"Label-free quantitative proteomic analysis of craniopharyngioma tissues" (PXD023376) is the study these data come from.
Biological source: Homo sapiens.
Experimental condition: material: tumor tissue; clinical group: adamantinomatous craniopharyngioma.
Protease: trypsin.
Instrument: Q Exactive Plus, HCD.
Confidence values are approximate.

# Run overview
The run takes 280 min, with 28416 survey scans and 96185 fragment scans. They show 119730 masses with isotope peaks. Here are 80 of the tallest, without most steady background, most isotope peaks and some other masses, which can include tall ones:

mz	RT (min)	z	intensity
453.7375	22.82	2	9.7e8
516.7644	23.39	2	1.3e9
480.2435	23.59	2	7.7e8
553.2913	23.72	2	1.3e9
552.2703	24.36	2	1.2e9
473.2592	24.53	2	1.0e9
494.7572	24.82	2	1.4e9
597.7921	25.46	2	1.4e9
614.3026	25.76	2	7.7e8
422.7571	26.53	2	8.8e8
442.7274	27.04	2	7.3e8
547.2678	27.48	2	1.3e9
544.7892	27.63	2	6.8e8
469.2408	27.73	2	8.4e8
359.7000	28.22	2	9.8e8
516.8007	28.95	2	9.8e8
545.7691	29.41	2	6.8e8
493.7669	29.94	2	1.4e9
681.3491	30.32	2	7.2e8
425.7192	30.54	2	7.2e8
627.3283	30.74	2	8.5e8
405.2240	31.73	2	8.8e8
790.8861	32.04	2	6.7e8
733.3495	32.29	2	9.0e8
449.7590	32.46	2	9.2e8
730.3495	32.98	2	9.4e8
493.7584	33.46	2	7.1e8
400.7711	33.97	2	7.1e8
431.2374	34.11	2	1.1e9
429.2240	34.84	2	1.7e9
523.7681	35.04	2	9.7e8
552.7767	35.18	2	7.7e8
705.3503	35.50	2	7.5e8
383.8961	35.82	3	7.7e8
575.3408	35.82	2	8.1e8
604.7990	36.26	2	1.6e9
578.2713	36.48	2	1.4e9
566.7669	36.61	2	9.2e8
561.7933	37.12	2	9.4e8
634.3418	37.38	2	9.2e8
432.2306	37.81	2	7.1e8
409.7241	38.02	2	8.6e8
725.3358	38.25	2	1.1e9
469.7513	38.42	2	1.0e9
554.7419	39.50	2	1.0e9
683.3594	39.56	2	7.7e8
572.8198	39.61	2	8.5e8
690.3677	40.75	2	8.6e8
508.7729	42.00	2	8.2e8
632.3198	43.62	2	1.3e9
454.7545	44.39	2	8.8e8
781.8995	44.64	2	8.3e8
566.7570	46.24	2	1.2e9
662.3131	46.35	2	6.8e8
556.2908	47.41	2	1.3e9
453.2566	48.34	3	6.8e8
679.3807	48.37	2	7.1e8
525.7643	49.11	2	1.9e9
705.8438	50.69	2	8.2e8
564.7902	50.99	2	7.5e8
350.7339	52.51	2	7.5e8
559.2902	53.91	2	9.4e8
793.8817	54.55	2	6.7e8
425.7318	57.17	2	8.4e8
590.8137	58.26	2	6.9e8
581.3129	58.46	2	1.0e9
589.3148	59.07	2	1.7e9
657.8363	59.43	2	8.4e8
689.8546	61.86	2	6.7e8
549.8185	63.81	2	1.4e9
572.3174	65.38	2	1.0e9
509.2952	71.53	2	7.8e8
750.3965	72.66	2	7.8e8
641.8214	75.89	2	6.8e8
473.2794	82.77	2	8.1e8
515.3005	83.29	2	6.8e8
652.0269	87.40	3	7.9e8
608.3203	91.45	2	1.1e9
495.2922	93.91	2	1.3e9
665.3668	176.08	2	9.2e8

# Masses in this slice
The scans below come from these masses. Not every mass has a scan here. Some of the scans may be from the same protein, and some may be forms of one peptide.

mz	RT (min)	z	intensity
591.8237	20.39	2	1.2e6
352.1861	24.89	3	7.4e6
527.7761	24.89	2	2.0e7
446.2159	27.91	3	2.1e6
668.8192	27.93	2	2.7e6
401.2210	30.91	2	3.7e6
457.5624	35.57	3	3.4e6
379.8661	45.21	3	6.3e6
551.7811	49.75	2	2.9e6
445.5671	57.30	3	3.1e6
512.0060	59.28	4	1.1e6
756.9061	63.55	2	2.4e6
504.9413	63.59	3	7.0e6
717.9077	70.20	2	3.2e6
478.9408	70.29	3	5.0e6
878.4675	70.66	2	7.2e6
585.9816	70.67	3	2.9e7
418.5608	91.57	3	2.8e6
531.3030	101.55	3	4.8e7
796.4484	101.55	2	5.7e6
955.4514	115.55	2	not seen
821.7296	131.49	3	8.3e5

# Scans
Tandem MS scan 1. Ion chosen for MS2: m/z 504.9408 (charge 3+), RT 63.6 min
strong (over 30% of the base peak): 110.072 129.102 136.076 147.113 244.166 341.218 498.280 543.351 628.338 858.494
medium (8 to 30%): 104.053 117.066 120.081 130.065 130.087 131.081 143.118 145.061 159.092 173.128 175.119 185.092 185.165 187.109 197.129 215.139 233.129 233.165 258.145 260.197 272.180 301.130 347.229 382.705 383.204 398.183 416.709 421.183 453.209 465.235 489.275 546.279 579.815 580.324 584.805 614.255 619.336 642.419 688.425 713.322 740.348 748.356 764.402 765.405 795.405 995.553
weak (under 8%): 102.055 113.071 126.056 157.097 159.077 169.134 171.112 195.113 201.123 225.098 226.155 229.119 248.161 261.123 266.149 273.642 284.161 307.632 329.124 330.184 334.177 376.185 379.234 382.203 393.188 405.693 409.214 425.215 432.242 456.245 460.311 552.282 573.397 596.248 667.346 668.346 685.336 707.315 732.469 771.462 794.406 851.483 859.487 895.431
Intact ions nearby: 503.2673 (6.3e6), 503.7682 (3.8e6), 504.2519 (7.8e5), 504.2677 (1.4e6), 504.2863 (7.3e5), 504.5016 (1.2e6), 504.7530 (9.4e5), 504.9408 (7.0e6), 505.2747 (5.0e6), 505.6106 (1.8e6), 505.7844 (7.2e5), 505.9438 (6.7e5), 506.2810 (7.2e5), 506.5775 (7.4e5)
Peak labels:
- 147.113: y1 +K
- 260.197: y2 +L
- 347.229: y3 +S
- 543.351: y5 +PV
- 272.180: y5++
- 642.419: y6 +V
- 771.462: y7 +E
- 858.494: y8 +S
- 995.553: y9 +H
- 498.280: y9++
- 579.815: y10++ +Y
- 628.338: y11++ +P
- 145.061: b2 +SG
- 258.145: b3 +I
- 129.102: y1-H2O
- 130.087: y1-NH3
- 215.139: y4-NH3++
- 489.275: y9-H2O++
- 619.336: y11-H2O++
- 117.066: a2
- 143.118: internal GI-CO
- 169.134: internal VP-CO
- 171.112: internal GI
- 173.128: internal SL-CO
- 187.109: internal VS
- 197.129: internal VP
- 201.123: internal SL
- 225.098: internal HS
- 229.119: internal EV
- 233.129: internal PY-CO
- 261.123: internal PY
- 266.149: internal PVS-H2O
- 284.161: internal PVS
- 301.130: internal YH
- 398.183: internal PYH
- 453.209: internal HSEV
- 614.255: internal PYHSE
- 713.322: internal PYHSEV
- 102.055: immonium E
- 110.072: immonium H
- 136.076: immonium Y
Putative peptide: SGIPYHSEVPVSLK
Match confidence: 99%
Other candidates: none found

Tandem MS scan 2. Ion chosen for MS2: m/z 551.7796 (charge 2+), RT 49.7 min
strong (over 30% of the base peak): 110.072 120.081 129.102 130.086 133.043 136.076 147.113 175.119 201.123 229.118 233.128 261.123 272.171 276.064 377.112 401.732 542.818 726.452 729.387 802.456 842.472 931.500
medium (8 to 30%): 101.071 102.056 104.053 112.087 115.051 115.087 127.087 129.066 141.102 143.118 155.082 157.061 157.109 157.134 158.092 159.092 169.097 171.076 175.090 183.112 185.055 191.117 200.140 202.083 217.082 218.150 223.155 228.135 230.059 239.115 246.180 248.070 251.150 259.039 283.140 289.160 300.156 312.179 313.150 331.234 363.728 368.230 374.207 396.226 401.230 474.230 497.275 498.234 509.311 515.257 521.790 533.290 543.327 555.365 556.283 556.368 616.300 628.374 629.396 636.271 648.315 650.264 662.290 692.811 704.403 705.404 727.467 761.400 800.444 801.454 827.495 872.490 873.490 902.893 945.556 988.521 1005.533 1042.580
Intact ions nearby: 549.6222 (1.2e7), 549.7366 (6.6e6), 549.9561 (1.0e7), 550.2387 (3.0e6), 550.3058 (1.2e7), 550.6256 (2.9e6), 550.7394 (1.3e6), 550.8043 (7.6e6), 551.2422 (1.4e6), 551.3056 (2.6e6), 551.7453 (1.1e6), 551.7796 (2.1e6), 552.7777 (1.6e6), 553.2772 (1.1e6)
Peak labels:
- 147.113: y1 +K
- 218.150: y2 +A
- 331.234: y3 +L
- 629.396: y6 +ANL
- 726.452: y7 +P
- 363.728: y7++
- 827.495: y8 +T
- 276.064: b2 +C[+57.0215]D
- 377.112: b3 +T
- 129.102: y1-H2O
- 130.086: y1-NH3
- 200.140: y2-H2O
- 201.123: y2-NH3
- 133.043: a1
- 248.070: a2
Putative peptide: C[+57.0215]DTPANLLAK
Match confidence: 99%
Other candidates: none found

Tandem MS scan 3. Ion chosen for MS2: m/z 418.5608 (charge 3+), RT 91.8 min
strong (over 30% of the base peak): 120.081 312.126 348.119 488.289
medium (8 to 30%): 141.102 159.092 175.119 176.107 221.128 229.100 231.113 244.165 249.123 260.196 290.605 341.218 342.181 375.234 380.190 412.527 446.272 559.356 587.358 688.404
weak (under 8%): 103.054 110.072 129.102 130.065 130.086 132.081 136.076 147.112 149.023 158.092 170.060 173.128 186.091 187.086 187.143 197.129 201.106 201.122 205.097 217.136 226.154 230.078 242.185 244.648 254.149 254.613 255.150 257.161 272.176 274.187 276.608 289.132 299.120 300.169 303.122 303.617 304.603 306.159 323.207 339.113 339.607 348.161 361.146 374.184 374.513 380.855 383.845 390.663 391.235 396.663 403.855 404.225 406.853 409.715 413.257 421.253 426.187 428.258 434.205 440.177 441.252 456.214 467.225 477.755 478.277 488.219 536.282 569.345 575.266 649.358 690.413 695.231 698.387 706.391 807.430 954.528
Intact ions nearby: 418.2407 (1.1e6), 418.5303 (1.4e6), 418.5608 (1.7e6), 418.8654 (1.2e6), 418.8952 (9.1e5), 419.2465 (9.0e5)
Peak labels:
- 147.112: y1 +K
- 244.165: y2 +P
- 341.218: y3 +P
- 478.277: y4 +H
- 706.391: y6 +LD
- 807.430: y7 +T
- 404.225: y7++
- 477.755: y8++ +F
- 300.169: b2 +LW
- 129.102: y1-H2O
- 130.086: y1-NH3
- 226.154: y2-H2O
- 323.207: y3-H2O
- 272.176: a2
- 467.225: internal TLDH
- 110.072: immonium H
- 120.081: immonium F
- 159.092: immonium W
Putative peptide: LWFTLDHPPK
Match confidence: 98%
Other candidates: none found

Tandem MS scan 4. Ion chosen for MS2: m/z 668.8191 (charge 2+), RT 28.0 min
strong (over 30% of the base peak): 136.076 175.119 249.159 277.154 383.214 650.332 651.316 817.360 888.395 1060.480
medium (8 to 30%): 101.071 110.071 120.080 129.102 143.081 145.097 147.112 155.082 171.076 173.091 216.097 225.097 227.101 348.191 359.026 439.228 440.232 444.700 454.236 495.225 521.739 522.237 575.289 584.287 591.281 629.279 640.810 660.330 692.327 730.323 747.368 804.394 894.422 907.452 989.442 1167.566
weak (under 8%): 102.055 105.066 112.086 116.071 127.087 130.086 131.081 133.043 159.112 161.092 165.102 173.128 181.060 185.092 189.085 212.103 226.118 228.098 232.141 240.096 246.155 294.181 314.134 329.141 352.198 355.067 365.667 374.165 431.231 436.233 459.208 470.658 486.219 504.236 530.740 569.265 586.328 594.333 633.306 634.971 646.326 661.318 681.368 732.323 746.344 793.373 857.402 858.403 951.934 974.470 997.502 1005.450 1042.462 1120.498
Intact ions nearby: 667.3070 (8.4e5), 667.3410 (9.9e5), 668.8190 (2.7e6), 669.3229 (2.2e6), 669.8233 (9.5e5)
Peak labels:
- 175.119: y1 +R
- 246.155: y2 +A
- 383.214: y3 +H
- 629.279: y5 +MD
- 730.323: y6 +T
- 365.667: y6++
- 817.360: y7 +S
- 888.395: y8 +A
- 444.700: y8++
- 989.442: y9 +T
- 495.225: y9++
- 1060.480: y10 +A
- 530.740: y10++
- 277.154: b2 +YL
- 348.191: b3 +A
- 486.219: y9-H2O++
- 1042.462: y10-H2O
- 521.739: y10-H2O++
- 522.237: y10-NH3++
- 431.231: b4-H2O
- 249.159: a2
- 145.097: internal AT-CO
- 155.082: internal AT-H2O
- 161.092: internal ST-CO
- 171.076: internal ST-H2O
- 173.091: internal AT
- 189.085: internal ST
- 110.071: immonium H
- 112.086: immonium R-NH3
- 136.076: immonium Y
Putative peptide: YLATASTMDHAR
Match confidence: 99%
Other candidates: none found

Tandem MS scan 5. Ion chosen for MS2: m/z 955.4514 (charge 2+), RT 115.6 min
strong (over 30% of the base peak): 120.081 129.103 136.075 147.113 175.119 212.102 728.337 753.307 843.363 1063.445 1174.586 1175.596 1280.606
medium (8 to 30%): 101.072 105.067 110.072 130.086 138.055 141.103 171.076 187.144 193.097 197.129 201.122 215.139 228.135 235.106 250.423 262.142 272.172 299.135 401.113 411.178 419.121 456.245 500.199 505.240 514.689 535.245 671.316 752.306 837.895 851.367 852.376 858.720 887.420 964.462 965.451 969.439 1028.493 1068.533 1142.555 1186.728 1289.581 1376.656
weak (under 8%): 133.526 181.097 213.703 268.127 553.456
Peak labels:
- 147.113: y1 +K
- 1174.586: b10
- 1289.581: b11 +D
- 1376.656: b12 +S
- 129.103: y1-H2O
- 130.086: y1-NH3
- 1028.493: b9-H2O
- 101.072: immonium Q
- 110.072: immonium H
- 120.081: immonium F
- 136.075: immonium Y
Putative peptide: KEEFVQGEVQDSHSYK
Match confidence: 90%
Other candidates: none found

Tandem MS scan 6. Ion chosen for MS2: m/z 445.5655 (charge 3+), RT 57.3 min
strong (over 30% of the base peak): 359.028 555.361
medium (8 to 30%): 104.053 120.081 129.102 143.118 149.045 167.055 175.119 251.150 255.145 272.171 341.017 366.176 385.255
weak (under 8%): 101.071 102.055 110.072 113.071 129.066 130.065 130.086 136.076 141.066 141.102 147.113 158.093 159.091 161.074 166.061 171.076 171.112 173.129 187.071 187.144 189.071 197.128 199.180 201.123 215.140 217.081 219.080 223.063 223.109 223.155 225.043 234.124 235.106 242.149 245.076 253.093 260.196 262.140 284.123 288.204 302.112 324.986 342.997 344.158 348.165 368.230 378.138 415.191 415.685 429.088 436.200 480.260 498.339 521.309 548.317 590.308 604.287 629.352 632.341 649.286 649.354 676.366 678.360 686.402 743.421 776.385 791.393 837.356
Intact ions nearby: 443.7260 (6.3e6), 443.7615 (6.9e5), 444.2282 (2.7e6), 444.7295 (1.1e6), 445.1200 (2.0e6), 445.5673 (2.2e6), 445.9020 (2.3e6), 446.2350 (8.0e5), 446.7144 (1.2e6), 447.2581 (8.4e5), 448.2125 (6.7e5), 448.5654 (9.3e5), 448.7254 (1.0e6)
Peak labels:
- 175.119: y1 +R
- 272.171: y2 +P
- 385.255: y3 +I
- 498.339: y4 +I
- 555.361: y5 +G
- 686.402: y6 +M
- 743.421: y7 +G
- 251.150: b2 +LH
- 366.176: b3 +D
- 837.356: b8
- 158.093: y1-NH3
- 255.145: y2-NH3
- 368.230: y3-NH3
- 348.165: b3-H2O
- 223.155: a2
- 284.123: internal PEG
- 102.055: immonium E
- 104.053: immonium M
- 110.072: immonium H
Putative peptide: LHDPEGMGIIPR
Match confidence: 90%
Other candidates: none found

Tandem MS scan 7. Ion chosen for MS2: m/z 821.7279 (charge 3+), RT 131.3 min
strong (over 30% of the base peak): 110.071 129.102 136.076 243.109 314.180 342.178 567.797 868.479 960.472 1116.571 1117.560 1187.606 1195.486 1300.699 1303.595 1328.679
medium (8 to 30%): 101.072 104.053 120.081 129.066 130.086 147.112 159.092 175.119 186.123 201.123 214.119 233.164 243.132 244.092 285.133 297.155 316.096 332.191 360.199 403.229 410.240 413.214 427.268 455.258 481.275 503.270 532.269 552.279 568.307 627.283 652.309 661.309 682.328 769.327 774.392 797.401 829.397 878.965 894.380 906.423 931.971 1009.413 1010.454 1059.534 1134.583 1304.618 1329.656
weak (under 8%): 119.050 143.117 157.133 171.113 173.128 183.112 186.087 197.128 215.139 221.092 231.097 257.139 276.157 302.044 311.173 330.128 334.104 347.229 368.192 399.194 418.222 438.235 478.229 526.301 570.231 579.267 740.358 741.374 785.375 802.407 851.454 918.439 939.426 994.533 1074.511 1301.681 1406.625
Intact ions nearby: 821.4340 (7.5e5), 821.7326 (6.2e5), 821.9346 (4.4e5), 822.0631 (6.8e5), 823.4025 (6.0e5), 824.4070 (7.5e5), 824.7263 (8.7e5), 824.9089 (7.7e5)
Peak labels:
- 147.112: y1 +K
- 347.229: y3 +VT
- 682.328: y6 +GYD
- 906.423: y8 +SH
- 1303.595: y11 +PWN
- 652.309: y11++
- 285.133: b2 +HF
- 627.283: b6
- 740.358: b7 +L
- 797.401: b8 +G
- 399.194: b8++
- 960.472: b9 +Y
- 1059.534: b10 +V
- 129.102: y1-H2O
- 130.086: y1-NH3
- 257.139: a2
- 244.092: internal AGD
- 110.071: immonium H
- 120.081: immonium F
- 136.076: immonium Y
- 159.092: immonium W
Putative peptide: HFAGDVLGYVTPWNSHGYDVTK
Match confidence: 99%
Other candidates: none found

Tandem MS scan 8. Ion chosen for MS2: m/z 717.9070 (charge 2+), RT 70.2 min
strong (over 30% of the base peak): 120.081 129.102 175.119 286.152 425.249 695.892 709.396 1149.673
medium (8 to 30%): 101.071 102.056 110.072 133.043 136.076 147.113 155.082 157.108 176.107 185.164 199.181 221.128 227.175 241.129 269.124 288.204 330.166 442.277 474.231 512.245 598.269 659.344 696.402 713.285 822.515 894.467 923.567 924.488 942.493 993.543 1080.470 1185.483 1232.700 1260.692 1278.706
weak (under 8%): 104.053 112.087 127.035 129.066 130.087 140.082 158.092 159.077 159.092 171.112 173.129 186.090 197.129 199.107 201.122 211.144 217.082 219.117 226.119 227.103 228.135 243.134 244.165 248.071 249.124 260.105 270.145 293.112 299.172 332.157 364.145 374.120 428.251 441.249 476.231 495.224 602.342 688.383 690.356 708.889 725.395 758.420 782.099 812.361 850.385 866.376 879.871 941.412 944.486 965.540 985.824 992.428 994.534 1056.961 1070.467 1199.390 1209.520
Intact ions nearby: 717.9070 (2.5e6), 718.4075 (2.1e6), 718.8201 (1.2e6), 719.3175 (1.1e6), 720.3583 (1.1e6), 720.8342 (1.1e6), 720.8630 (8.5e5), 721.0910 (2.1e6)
Peak labels:
- 175.119: y1 +R
- 288.204: y2 +L
- 442.277: y4 +PG
- 822.515: y8
- 923.567: y9 +T
- 1149.673: y11 +PE
- 1278.706: y12 +E
- 286.152: b2 +RE
- 512.245: b4 +PE
- 894.467: b8
- 993.543: b9 +V
- 1260.692: b12 +PGL
- 157.108: y1-H2O
- 158.092: y1-NH3
- 425.249: y4-NH3
- 269.124: b2-NH3
- 495.224: b4-NH3
- 965.540: a9
- 1232.700: a12
- 709.396: prec-NH3++
- 102.056: immonium E
- 112.087: immonium R-NH3
Putative peptide: REPETPLAVPGLR
Match confidence: 99%
Other candidates: none found

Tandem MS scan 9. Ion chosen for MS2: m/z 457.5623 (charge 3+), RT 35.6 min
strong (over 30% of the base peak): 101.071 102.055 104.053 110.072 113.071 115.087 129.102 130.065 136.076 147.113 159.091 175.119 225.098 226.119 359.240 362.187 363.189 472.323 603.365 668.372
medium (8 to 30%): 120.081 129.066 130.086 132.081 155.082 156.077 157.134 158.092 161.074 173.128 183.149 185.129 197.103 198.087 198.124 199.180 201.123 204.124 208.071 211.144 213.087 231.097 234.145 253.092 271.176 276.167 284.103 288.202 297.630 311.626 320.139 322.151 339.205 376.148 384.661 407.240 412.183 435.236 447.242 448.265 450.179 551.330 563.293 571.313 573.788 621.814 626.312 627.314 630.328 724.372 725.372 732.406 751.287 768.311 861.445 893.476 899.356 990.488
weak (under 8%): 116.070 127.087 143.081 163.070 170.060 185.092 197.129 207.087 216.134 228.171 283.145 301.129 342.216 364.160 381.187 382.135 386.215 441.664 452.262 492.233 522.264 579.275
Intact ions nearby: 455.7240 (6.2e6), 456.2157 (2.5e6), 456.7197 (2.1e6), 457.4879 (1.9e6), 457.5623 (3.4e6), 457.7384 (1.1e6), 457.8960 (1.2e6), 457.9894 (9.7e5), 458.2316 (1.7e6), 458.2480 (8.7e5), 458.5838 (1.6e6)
Peak labels:
- 175.119: y1 +R
- 288.202: y2 +L
- 359.240: y3 +A
- 472.323: y4 +L
- 603.365: y5 +M
- 732.406: y6 +E
- 861.445: y7 +E
- 990.488: y8 +E
- 381.187: b3 +KN[+0.9840]H
- 320.139: b5++ +EE
- 768.311: b6 +E
- 384.661: b6++
- 899.356: b7 +M
- 450.179: b7++
- 158.092: y1-NH3
- 271.176: y2-NH3
- 342.216: y3-NH3
- 226.119: b2-H2O
- 364.160: b3-NH3
- 311.626: b5-NH3++
- 751.287: b6-NH3
- 376.148: b6-NH3++
- 441.664: b7-NH3++
- 216.134: a2
- 382.135: internal N[+0.9840]HE
- 102.055: immonium E
- 104.053: immonium M
- 110.072: immonium H
Putative peptide: KN[+0.9840]HEEEMLALR
Match confidence: 90%
Other candidates: none found

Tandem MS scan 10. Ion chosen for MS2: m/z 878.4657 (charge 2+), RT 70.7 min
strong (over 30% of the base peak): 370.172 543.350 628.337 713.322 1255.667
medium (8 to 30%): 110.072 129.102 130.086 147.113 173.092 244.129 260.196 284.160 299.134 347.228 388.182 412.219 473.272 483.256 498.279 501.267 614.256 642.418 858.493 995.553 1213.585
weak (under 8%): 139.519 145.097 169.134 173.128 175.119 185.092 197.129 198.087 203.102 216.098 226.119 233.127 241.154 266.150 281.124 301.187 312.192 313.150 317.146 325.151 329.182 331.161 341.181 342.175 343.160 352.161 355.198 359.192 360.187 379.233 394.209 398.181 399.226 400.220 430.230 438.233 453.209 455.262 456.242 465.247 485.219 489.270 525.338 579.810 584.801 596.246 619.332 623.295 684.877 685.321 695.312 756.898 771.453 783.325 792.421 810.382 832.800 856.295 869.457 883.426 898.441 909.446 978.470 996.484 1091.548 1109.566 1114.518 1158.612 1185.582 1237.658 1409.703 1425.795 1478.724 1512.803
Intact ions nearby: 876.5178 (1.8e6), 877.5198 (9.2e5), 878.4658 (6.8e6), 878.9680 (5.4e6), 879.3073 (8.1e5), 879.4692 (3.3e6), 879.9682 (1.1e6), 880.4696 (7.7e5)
Against scan 1, the neutral mass is about 243.12 Da heavier. Recurring here: scan 1's y5, y6, y7, y8, y9, y9++, y10++ and y11++. Moved by the same mass: that scan's b2 to 388.182 (b5 here), b3 to 501.267 (b6 here).
Peak labels:
- 147.113: y1 +K
- 260.196: y2 +L
- 347.228: y3 +S
- 543.350: y5 +PV
- 642.418: y6 +V
- 771.453: y7 +E
- 858.493: y8 +S
- 995.553: y9 +H
- 498.279: y9++
- 1158.612: y10 +Y
- 579.810: y10++
- 1255.667: y11 +P
- 628.337: y11++
- 684.877: y12++ +I
- 1512.803: y14 +SG
- 792.421: y15++ +A
- 173.092: b2 +TA
- 244.129: b3 +A
- 331.161: b4 +S
- 388.182: b5 +G
- 501.267: b6 +I
- 898.441: b9 +PYH
- 1114.518: b11 +SE
- 1213.585: b12 +V
- 1409.703: b14 +PV
- 129.102: y1-H2O
- 130.086: y1-NH3
- 525.338: y5-H2O
- 489.270: y9-H2O++
- 1237.658: y11-H2O
- 619.332: y11-H2O++
- 226.119: b3-H2O
- 313.150: b4-H2O
- 370.172: b5-H2O
- 483.256: b6-H2O
- 1478.724: b15-H2O
- 145.097: a2
- 360.187: a5
- 473.272: a6
- 1185.582: a12
- 869.457: prec-H2O++
- 169.134: internal VP-CO
- 197.129: internal VP
- 198.087: internal ASG-H2O
- 216.098: internal ASG
- 266.150: internal PVS-H2O
- 284.160: internal PVS
- 329.182: internal ASGI
- 355.198: internal SGIP
- 398.181: internal PYH
- 453.209: internal HSEV
- 614.256: internal PYHSE
- 713.322: internal PYHSEV
- 110.072: immonium H
Putative peptide: TAASGIPYHSEVPVSLK
Match confidence: 99%
Other candidates: none found

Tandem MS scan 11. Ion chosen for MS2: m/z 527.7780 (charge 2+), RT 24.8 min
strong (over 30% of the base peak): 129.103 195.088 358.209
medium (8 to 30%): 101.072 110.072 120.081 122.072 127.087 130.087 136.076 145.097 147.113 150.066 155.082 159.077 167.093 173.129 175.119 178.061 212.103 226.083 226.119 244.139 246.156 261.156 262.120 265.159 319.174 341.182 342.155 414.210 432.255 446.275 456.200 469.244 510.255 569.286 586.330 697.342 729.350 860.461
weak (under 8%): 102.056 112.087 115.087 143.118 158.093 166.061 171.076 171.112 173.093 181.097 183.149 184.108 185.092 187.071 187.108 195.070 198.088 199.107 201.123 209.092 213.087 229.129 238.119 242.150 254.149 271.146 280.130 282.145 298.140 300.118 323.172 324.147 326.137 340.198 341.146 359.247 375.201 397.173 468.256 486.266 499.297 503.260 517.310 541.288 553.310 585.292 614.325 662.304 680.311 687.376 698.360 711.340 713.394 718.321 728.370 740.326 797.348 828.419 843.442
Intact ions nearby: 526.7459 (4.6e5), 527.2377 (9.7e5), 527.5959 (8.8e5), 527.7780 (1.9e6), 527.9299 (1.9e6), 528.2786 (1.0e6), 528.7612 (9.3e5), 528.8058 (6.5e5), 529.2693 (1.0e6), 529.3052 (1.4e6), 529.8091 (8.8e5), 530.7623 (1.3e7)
Peak labels:
- 147.113: y1 +K
- 261.156: y2 +N
- 358.209: y3 +P
- 486.266: y4 +Q
- 713.394: y6 +NI
- 860.461: y7 +F
- 195.088: b2 +GH
- 342.155: b3 +F
- 456.200: b4 +N
- 569.286: b5 +I
- 697.342: b6 +Q
- 129.103: y1-H2O
- 130.087: y1-NH3
- 340.198: y3-H2O
- 341.182: y3-NH3
- 468.256: y4-H2O
- 469.244: y4-NH3
- 843.442: y7-NH3
- 324.147: b3-H2O
- 680.311: b6-NH3
- 167.093: a2
- 541.288: a5
- 375.201: internal FNI
- 503.260: internal FNIQ
- 101.072: immonium Q
- 110.072: immonium H
- 120.081: immonium F
Putative peptide: GHFNIQPNK
Match confidence: 90%
Other candidates: none found

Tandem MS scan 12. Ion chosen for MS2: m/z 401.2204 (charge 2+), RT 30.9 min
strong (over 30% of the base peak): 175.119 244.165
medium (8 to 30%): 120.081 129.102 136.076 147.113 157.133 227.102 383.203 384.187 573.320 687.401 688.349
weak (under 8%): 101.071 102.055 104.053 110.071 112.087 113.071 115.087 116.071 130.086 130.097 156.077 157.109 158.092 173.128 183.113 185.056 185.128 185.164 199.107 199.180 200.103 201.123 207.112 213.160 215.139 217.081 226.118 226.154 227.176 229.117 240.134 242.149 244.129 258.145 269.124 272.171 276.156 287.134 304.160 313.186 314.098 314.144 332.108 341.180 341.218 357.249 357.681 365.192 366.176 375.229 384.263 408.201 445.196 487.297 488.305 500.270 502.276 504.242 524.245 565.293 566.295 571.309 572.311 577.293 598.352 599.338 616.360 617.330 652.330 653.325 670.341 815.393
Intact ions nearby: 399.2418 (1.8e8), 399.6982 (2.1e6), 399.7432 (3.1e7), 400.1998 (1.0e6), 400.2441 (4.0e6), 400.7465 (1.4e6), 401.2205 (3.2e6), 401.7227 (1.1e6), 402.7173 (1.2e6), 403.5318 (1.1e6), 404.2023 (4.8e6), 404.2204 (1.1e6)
Peak labels:
- 147.113: y1 +K
- 244.165: y2 +P
- 357.249: y3 +L
- 573.320: y5 +SE
- 229.117: b2 +DL
- 445.196: b4 +SE
- 129.102: y1-H2O
- 130.086: y1-NH3
- 226.154: y2-H2O
- 201.123: a2
- 102.055: immonium E
Putative peptide: DLSELPK
Match confidence: 85%
Other candidates: none found

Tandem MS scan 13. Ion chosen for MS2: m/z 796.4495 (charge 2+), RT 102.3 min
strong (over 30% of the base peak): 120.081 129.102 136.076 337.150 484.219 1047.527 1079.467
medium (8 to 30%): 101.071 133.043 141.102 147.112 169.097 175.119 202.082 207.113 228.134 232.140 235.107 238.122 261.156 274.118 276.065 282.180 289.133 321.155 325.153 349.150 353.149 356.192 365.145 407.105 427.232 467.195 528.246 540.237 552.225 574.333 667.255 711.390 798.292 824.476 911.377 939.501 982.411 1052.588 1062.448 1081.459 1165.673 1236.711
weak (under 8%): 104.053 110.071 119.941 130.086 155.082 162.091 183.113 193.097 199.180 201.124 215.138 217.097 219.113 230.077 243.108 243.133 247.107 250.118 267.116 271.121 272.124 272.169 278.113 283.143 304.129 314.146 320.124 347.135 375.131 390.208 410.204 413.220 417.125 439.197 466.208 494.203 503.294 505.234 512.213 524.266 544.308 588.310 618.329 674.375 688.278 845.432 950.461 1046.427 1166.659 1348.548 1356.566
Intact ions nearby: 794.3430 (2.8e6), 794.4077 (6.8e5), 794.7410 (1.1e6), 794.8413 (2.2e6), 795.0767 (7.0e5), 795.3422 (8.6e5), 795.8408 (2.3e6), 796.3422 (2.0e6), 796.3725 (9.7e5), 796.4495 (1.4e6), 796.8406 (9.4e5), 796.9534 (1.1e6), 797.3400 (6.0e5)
Peak labels:
- 175.119: y1 +R
- 390.208: y4 +GSA
- 503.294: y5 +L
- 574.333: y6 +A
- 711.390: y7 +H
- 824.476: y8 +L
- 939.501: y9 +D
- 1052.588: y10 +L
- 1165.673: y11 +L
- 1236.711: y12 +A
- 228.134: b2 +LN
- 356.192: b3 +Q
- 427.232: b4 +A
- 674.375: y13-NH3++
- 410.204: b4-NH3
- 101.071: immonium Q
- 110.071: immonium H
Putative peptide: LNQALLDLHALGSAR
Match confidence: 99%
Other candidates: none found
Likely also present: FSGGYPALMDC[+57.0215]MNK, 2+, precursor 795.84. Ions: y1 147.112, b2 235.107, y2 261.156, b4 349.150, b5 512.213, y4 552.225, y5 667.255, y6 798.292, y7 911.377, y8 982.411, y9 1079.467, y12 1356.566

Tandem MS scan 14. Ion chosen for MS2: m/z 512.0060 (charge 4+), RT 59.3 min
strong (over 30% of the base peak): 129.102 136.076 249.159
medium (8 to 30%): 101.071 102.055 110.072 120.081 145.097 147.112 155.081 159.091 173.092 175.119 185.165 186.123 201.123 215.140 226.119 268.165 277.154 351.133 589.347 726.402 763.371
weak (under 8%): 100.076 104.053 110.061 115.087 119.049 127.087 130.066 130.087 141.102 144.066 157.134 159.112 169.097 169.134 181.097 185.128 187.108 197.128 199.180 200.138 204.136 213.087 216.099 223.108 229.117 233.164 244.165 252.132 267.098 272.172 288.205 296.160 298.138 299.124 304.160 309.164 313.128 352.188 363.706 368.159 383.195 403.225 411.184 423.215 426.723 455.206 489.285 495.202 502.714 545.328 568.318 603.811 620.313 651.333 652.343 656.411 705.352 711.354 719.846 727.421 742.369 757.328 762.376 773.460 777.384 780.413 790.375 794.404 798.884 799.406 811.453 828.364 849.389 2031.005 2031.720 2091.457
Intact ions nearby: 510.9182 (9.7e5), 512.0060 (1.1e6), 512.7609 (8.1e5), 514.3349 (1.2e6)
Relative to scan 4, this peptide measures about 708.37 Da heavier. Shared peaks include that scan's b2 and y1. Moved by the same mass, divided by the ion's charge: scan 4's y6++ to 719.846 (y12++ here), y8++ to 798.884 (y14++ here).
Peak labels:
- 175.119: y1 +R
- 272.172: y2 +P
- 589.347: y5 +GFL
- 726.402: y6 +H
- 363.706: y6++
- 603.811: y10++
- 719.846: y12++ +TM
- 763.371: y13++ +S
- 798.884: y14++ +A
- 277.154: b2 +YL
- 790.375: y14-NH3++
- 249.159: a2
- 145.097: internal AT-CO
- 155.081: internal AT-H2O
- 157.134: internal LA-CO
- 173.092: internal AT
- 185.128: internal LA
- 104.053: immonium M
- 110.072: immonium H
- 120.081: immonium F
- 136.076: immonium Y
Putative peptide: YLATASTMDHAR[+0.9840]HGFLPR
Match confidence: 90%
Other candidates: none found

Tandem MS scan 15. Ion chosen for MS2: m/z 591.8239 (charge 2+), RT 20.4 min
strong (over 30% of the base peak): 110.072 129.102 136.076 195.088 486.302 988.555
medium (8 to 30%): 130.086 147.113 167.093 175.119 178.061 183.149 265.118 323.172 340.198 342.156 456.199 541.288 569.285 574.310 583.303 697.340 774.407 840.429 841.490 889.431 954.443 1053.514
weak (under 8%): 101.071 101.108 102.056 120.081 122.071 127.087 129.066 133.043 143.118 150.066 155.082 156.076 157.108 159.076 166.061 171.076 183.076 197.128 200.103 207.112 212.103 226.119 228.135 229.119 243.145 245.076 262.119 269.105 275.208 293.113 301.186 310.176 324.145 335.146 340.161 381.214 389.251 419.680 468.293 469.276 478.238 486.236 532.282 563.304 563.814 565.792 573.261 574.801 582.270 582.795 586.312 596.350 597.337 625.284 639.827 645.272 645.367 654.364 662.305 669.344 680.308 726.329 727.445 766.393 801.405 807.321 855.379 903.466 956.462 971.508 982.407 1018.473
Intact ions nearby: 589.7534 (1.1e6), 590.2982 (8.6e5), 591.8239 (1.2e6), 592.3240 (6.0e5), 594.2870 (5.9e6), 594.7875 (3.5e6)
Relative to scan 11, this peptide measures about 128.09 Da heavier. The peaks in common include scan 11's b2, b3, b4, b5, b6 and y1. Moved by the same mass: scan 11's y2 to 389.251 (y3 here), y3 to 486.302 (y4 here), y6 to 841.490 (y7 here), y7 to 988.555 (y8 here).
Peak labels:
- 147.113: y1 +K
- 275.208: y2 +K
- 389.251: y3 +N
- 486.302: y4 +P
- 727.445: y6 +IQ
- 841.490: y7 +N
- 988.555: y8 +F
- 195.088: b2 +GH
- 342.156: b3 +F
- 456.199: b4 +N
- 569.285: b5 +I
- 697.340: b6 +Q
- 129.102: y1-H2O
- 130.086: y1-NH3
- 468.293: y4-H2O
- 469.276: y4-NH3
- 597.337: y5-NH3
- 324.145: b3-H2O
- 167.093: a2
- 541.288: a5
- 669.344: a6
- 212.103: internal PN
- 226.119: internal QP
- 228.135: internal NI
- 243.145: internal NK
- 262.119: internal FN
- 340.161: internal QPN
- 340.198: internal PNK
- 101.071: immonium Q
- 101.108: immonium K
- 110.072: immonium H
- 120.081: immonium F
Putative peptide: GHFNIQPNKK
Match confidence: 99%
Other candidates: none found

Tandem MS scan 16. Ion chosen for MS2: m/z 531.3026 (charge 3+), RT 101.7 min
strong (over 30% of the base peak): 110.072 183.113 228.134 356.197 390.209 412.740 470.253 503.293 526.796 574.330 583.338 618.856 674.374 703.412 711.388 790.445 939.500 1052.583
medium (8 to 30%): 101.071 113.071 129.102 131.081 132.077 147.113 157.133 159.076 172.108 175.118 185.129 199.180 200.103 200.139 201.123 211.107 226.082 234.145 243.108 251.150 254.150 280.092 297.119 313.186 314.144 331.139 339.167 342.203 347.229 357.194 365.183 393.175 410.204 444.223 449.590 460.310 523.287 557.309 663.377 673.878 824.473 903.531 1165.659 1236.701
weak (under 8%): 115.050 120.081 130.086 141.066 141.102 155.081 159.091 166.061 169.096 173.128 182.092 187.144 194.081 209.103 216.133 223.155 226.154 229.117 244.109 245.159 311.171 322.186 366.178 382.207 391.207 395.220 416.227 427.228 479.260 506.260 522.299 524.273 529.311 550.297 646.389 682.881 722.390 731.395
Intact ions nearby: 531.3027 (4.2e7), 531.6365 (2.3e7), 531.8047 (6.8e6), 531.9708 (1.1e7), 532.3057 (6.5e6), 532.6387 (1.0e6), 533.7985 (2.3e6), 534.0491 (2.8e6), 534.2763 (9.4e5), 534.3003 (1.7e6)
Same neutral mass as scan 13, in a different charge state. Recurring here: that scan's y5, y6, y7, y8, y9, y10, y11 and y12.
Peak labels:
- 175.118: y1 +R
- 390.209: y4 +GSA
- 503.293: y5 +L
- 574.330: y6 +A
- 711.388: y7 +H
- 824.473: y8 +L
- 412.740: y8++
- 939.500: y9 +D
- 470.253: y9++
- 1052.583: y10 +L
- 526.796: y10++
- 1165.659: y11 +L
- 583.338: y11++
- 1236.701: y12 +A
- 618.856: y12++
- 682.881: y13++ +Q
- 228.134: b2 +LN
- 427.228: b4 +QA
- 673.878: b13++
- 557.309: y6-NH3
- 674.374: y13-NH3++
- 731.395: y14-NH3++
- 211.107: b2-NH3
- 339.167: b3-NH3
- 410.204: b4-NH3
- 522.299: b5-H2O
- 523.287: b5-NH3
- 200.139: a2
- 131.081: internal SA-CO
- 141.066: internal SA-H2O
- 157.133: internal AL-CO
- 159.076: internal SA
- 172.108: internal QA-CO
- 185.129: internal AL
- 200.103: internal QA
- 201.123: internal LD-CO
- 209.103: internal HA
- 223.155: internal LH-CO
- 229.117: internal LD
- 243.108: internal NQ
- 251.150: internal LH
- 313.186: internal QAL
- 314.144: internal NQA
- 322.186: internal LHA
- 342.203: internal LLD
- 366.178: internal DLH
- 479.260: internal LDLH
- 101.071: immonium Q
- 110.072: immonium H
Putative peptide: LNQALLDLHALGSAR
Match confidence: 99%
Other candidates: none found

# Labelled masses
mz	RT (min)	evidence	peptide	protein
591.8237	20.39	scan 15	GHFNIQPNKK	CYB5R1
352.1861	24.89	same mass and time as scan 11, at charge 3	GHFNIQPNK	CYB5R1
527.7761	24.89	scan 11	GHFNIQPNK	CYB5R1
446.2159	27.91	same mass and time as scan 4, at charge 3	YLATASTMDHAR	MBP
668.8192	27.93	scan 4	YLATASTMDHAR	MBP
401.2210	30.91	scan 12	DLSELPK	DDX17 (or a close relative)
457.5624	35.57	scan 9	KN[+0.9840]HEEEMLALR	KRT16 (or a close relative)
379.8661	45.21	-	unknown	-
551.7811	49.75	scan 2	C[+57.0215]DTPANLLAK	ITGB6
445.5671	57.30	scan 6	LHDPEGMGIIPR	KIF5B
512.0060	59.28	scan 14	YLATASTMDHAR[+0.9840]HGFLPR	MBP
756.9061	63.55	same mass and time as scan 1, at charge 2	SGIPYHSEVPVSLK	SPTBN1
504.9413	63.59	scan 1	SGIPYHSEVPVSLK	SPTBN1
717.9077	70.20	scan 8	REPETPLAVPGLR	COL7A1
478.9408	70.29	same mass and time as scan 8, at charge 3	REPETPLAVPGLR	COL7A1
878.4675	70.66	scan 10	TAASGIPYHSEVPVSLK	SPTBN1
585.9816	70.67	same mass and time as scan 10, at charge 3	TAASGIPYHSEVPVSLK	SPTBN1
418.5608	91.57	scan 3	LWFTLDHPPK	CYB5R1
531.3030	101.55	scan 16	LNQALLDLHALGSAR	FTL
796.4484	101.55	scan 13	LNQALLDLHALGSAR	FTL
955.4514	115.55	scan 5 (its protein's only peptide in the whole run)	KEEFVQGEVQDSHSYK	SLC17A6 (rests on one peptide)
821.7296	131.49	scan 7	HFAGDVLGYVTPWNSHGYDVTK	CHID1

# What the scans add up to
- Scans 1 and 10: 2 peptides of Spectrin beta chain, non-erythrocytic 1 (SPTBN1, Q01082). These scans cover residues 2242-2258 of its 2364 residues.
- Scans 3, 11 and 15: 3 peptides of NADH-cytochrome b5 reductase 1 (CYB5R1, Q9UHQ9). These scans cover residues 159-168 and 239-248 of its 305 residues.
- Scans 4 and 14: 2 peptides of Myelin basic protein (MBP, P02686). These scans cover residues 148-165 of its 304 residues.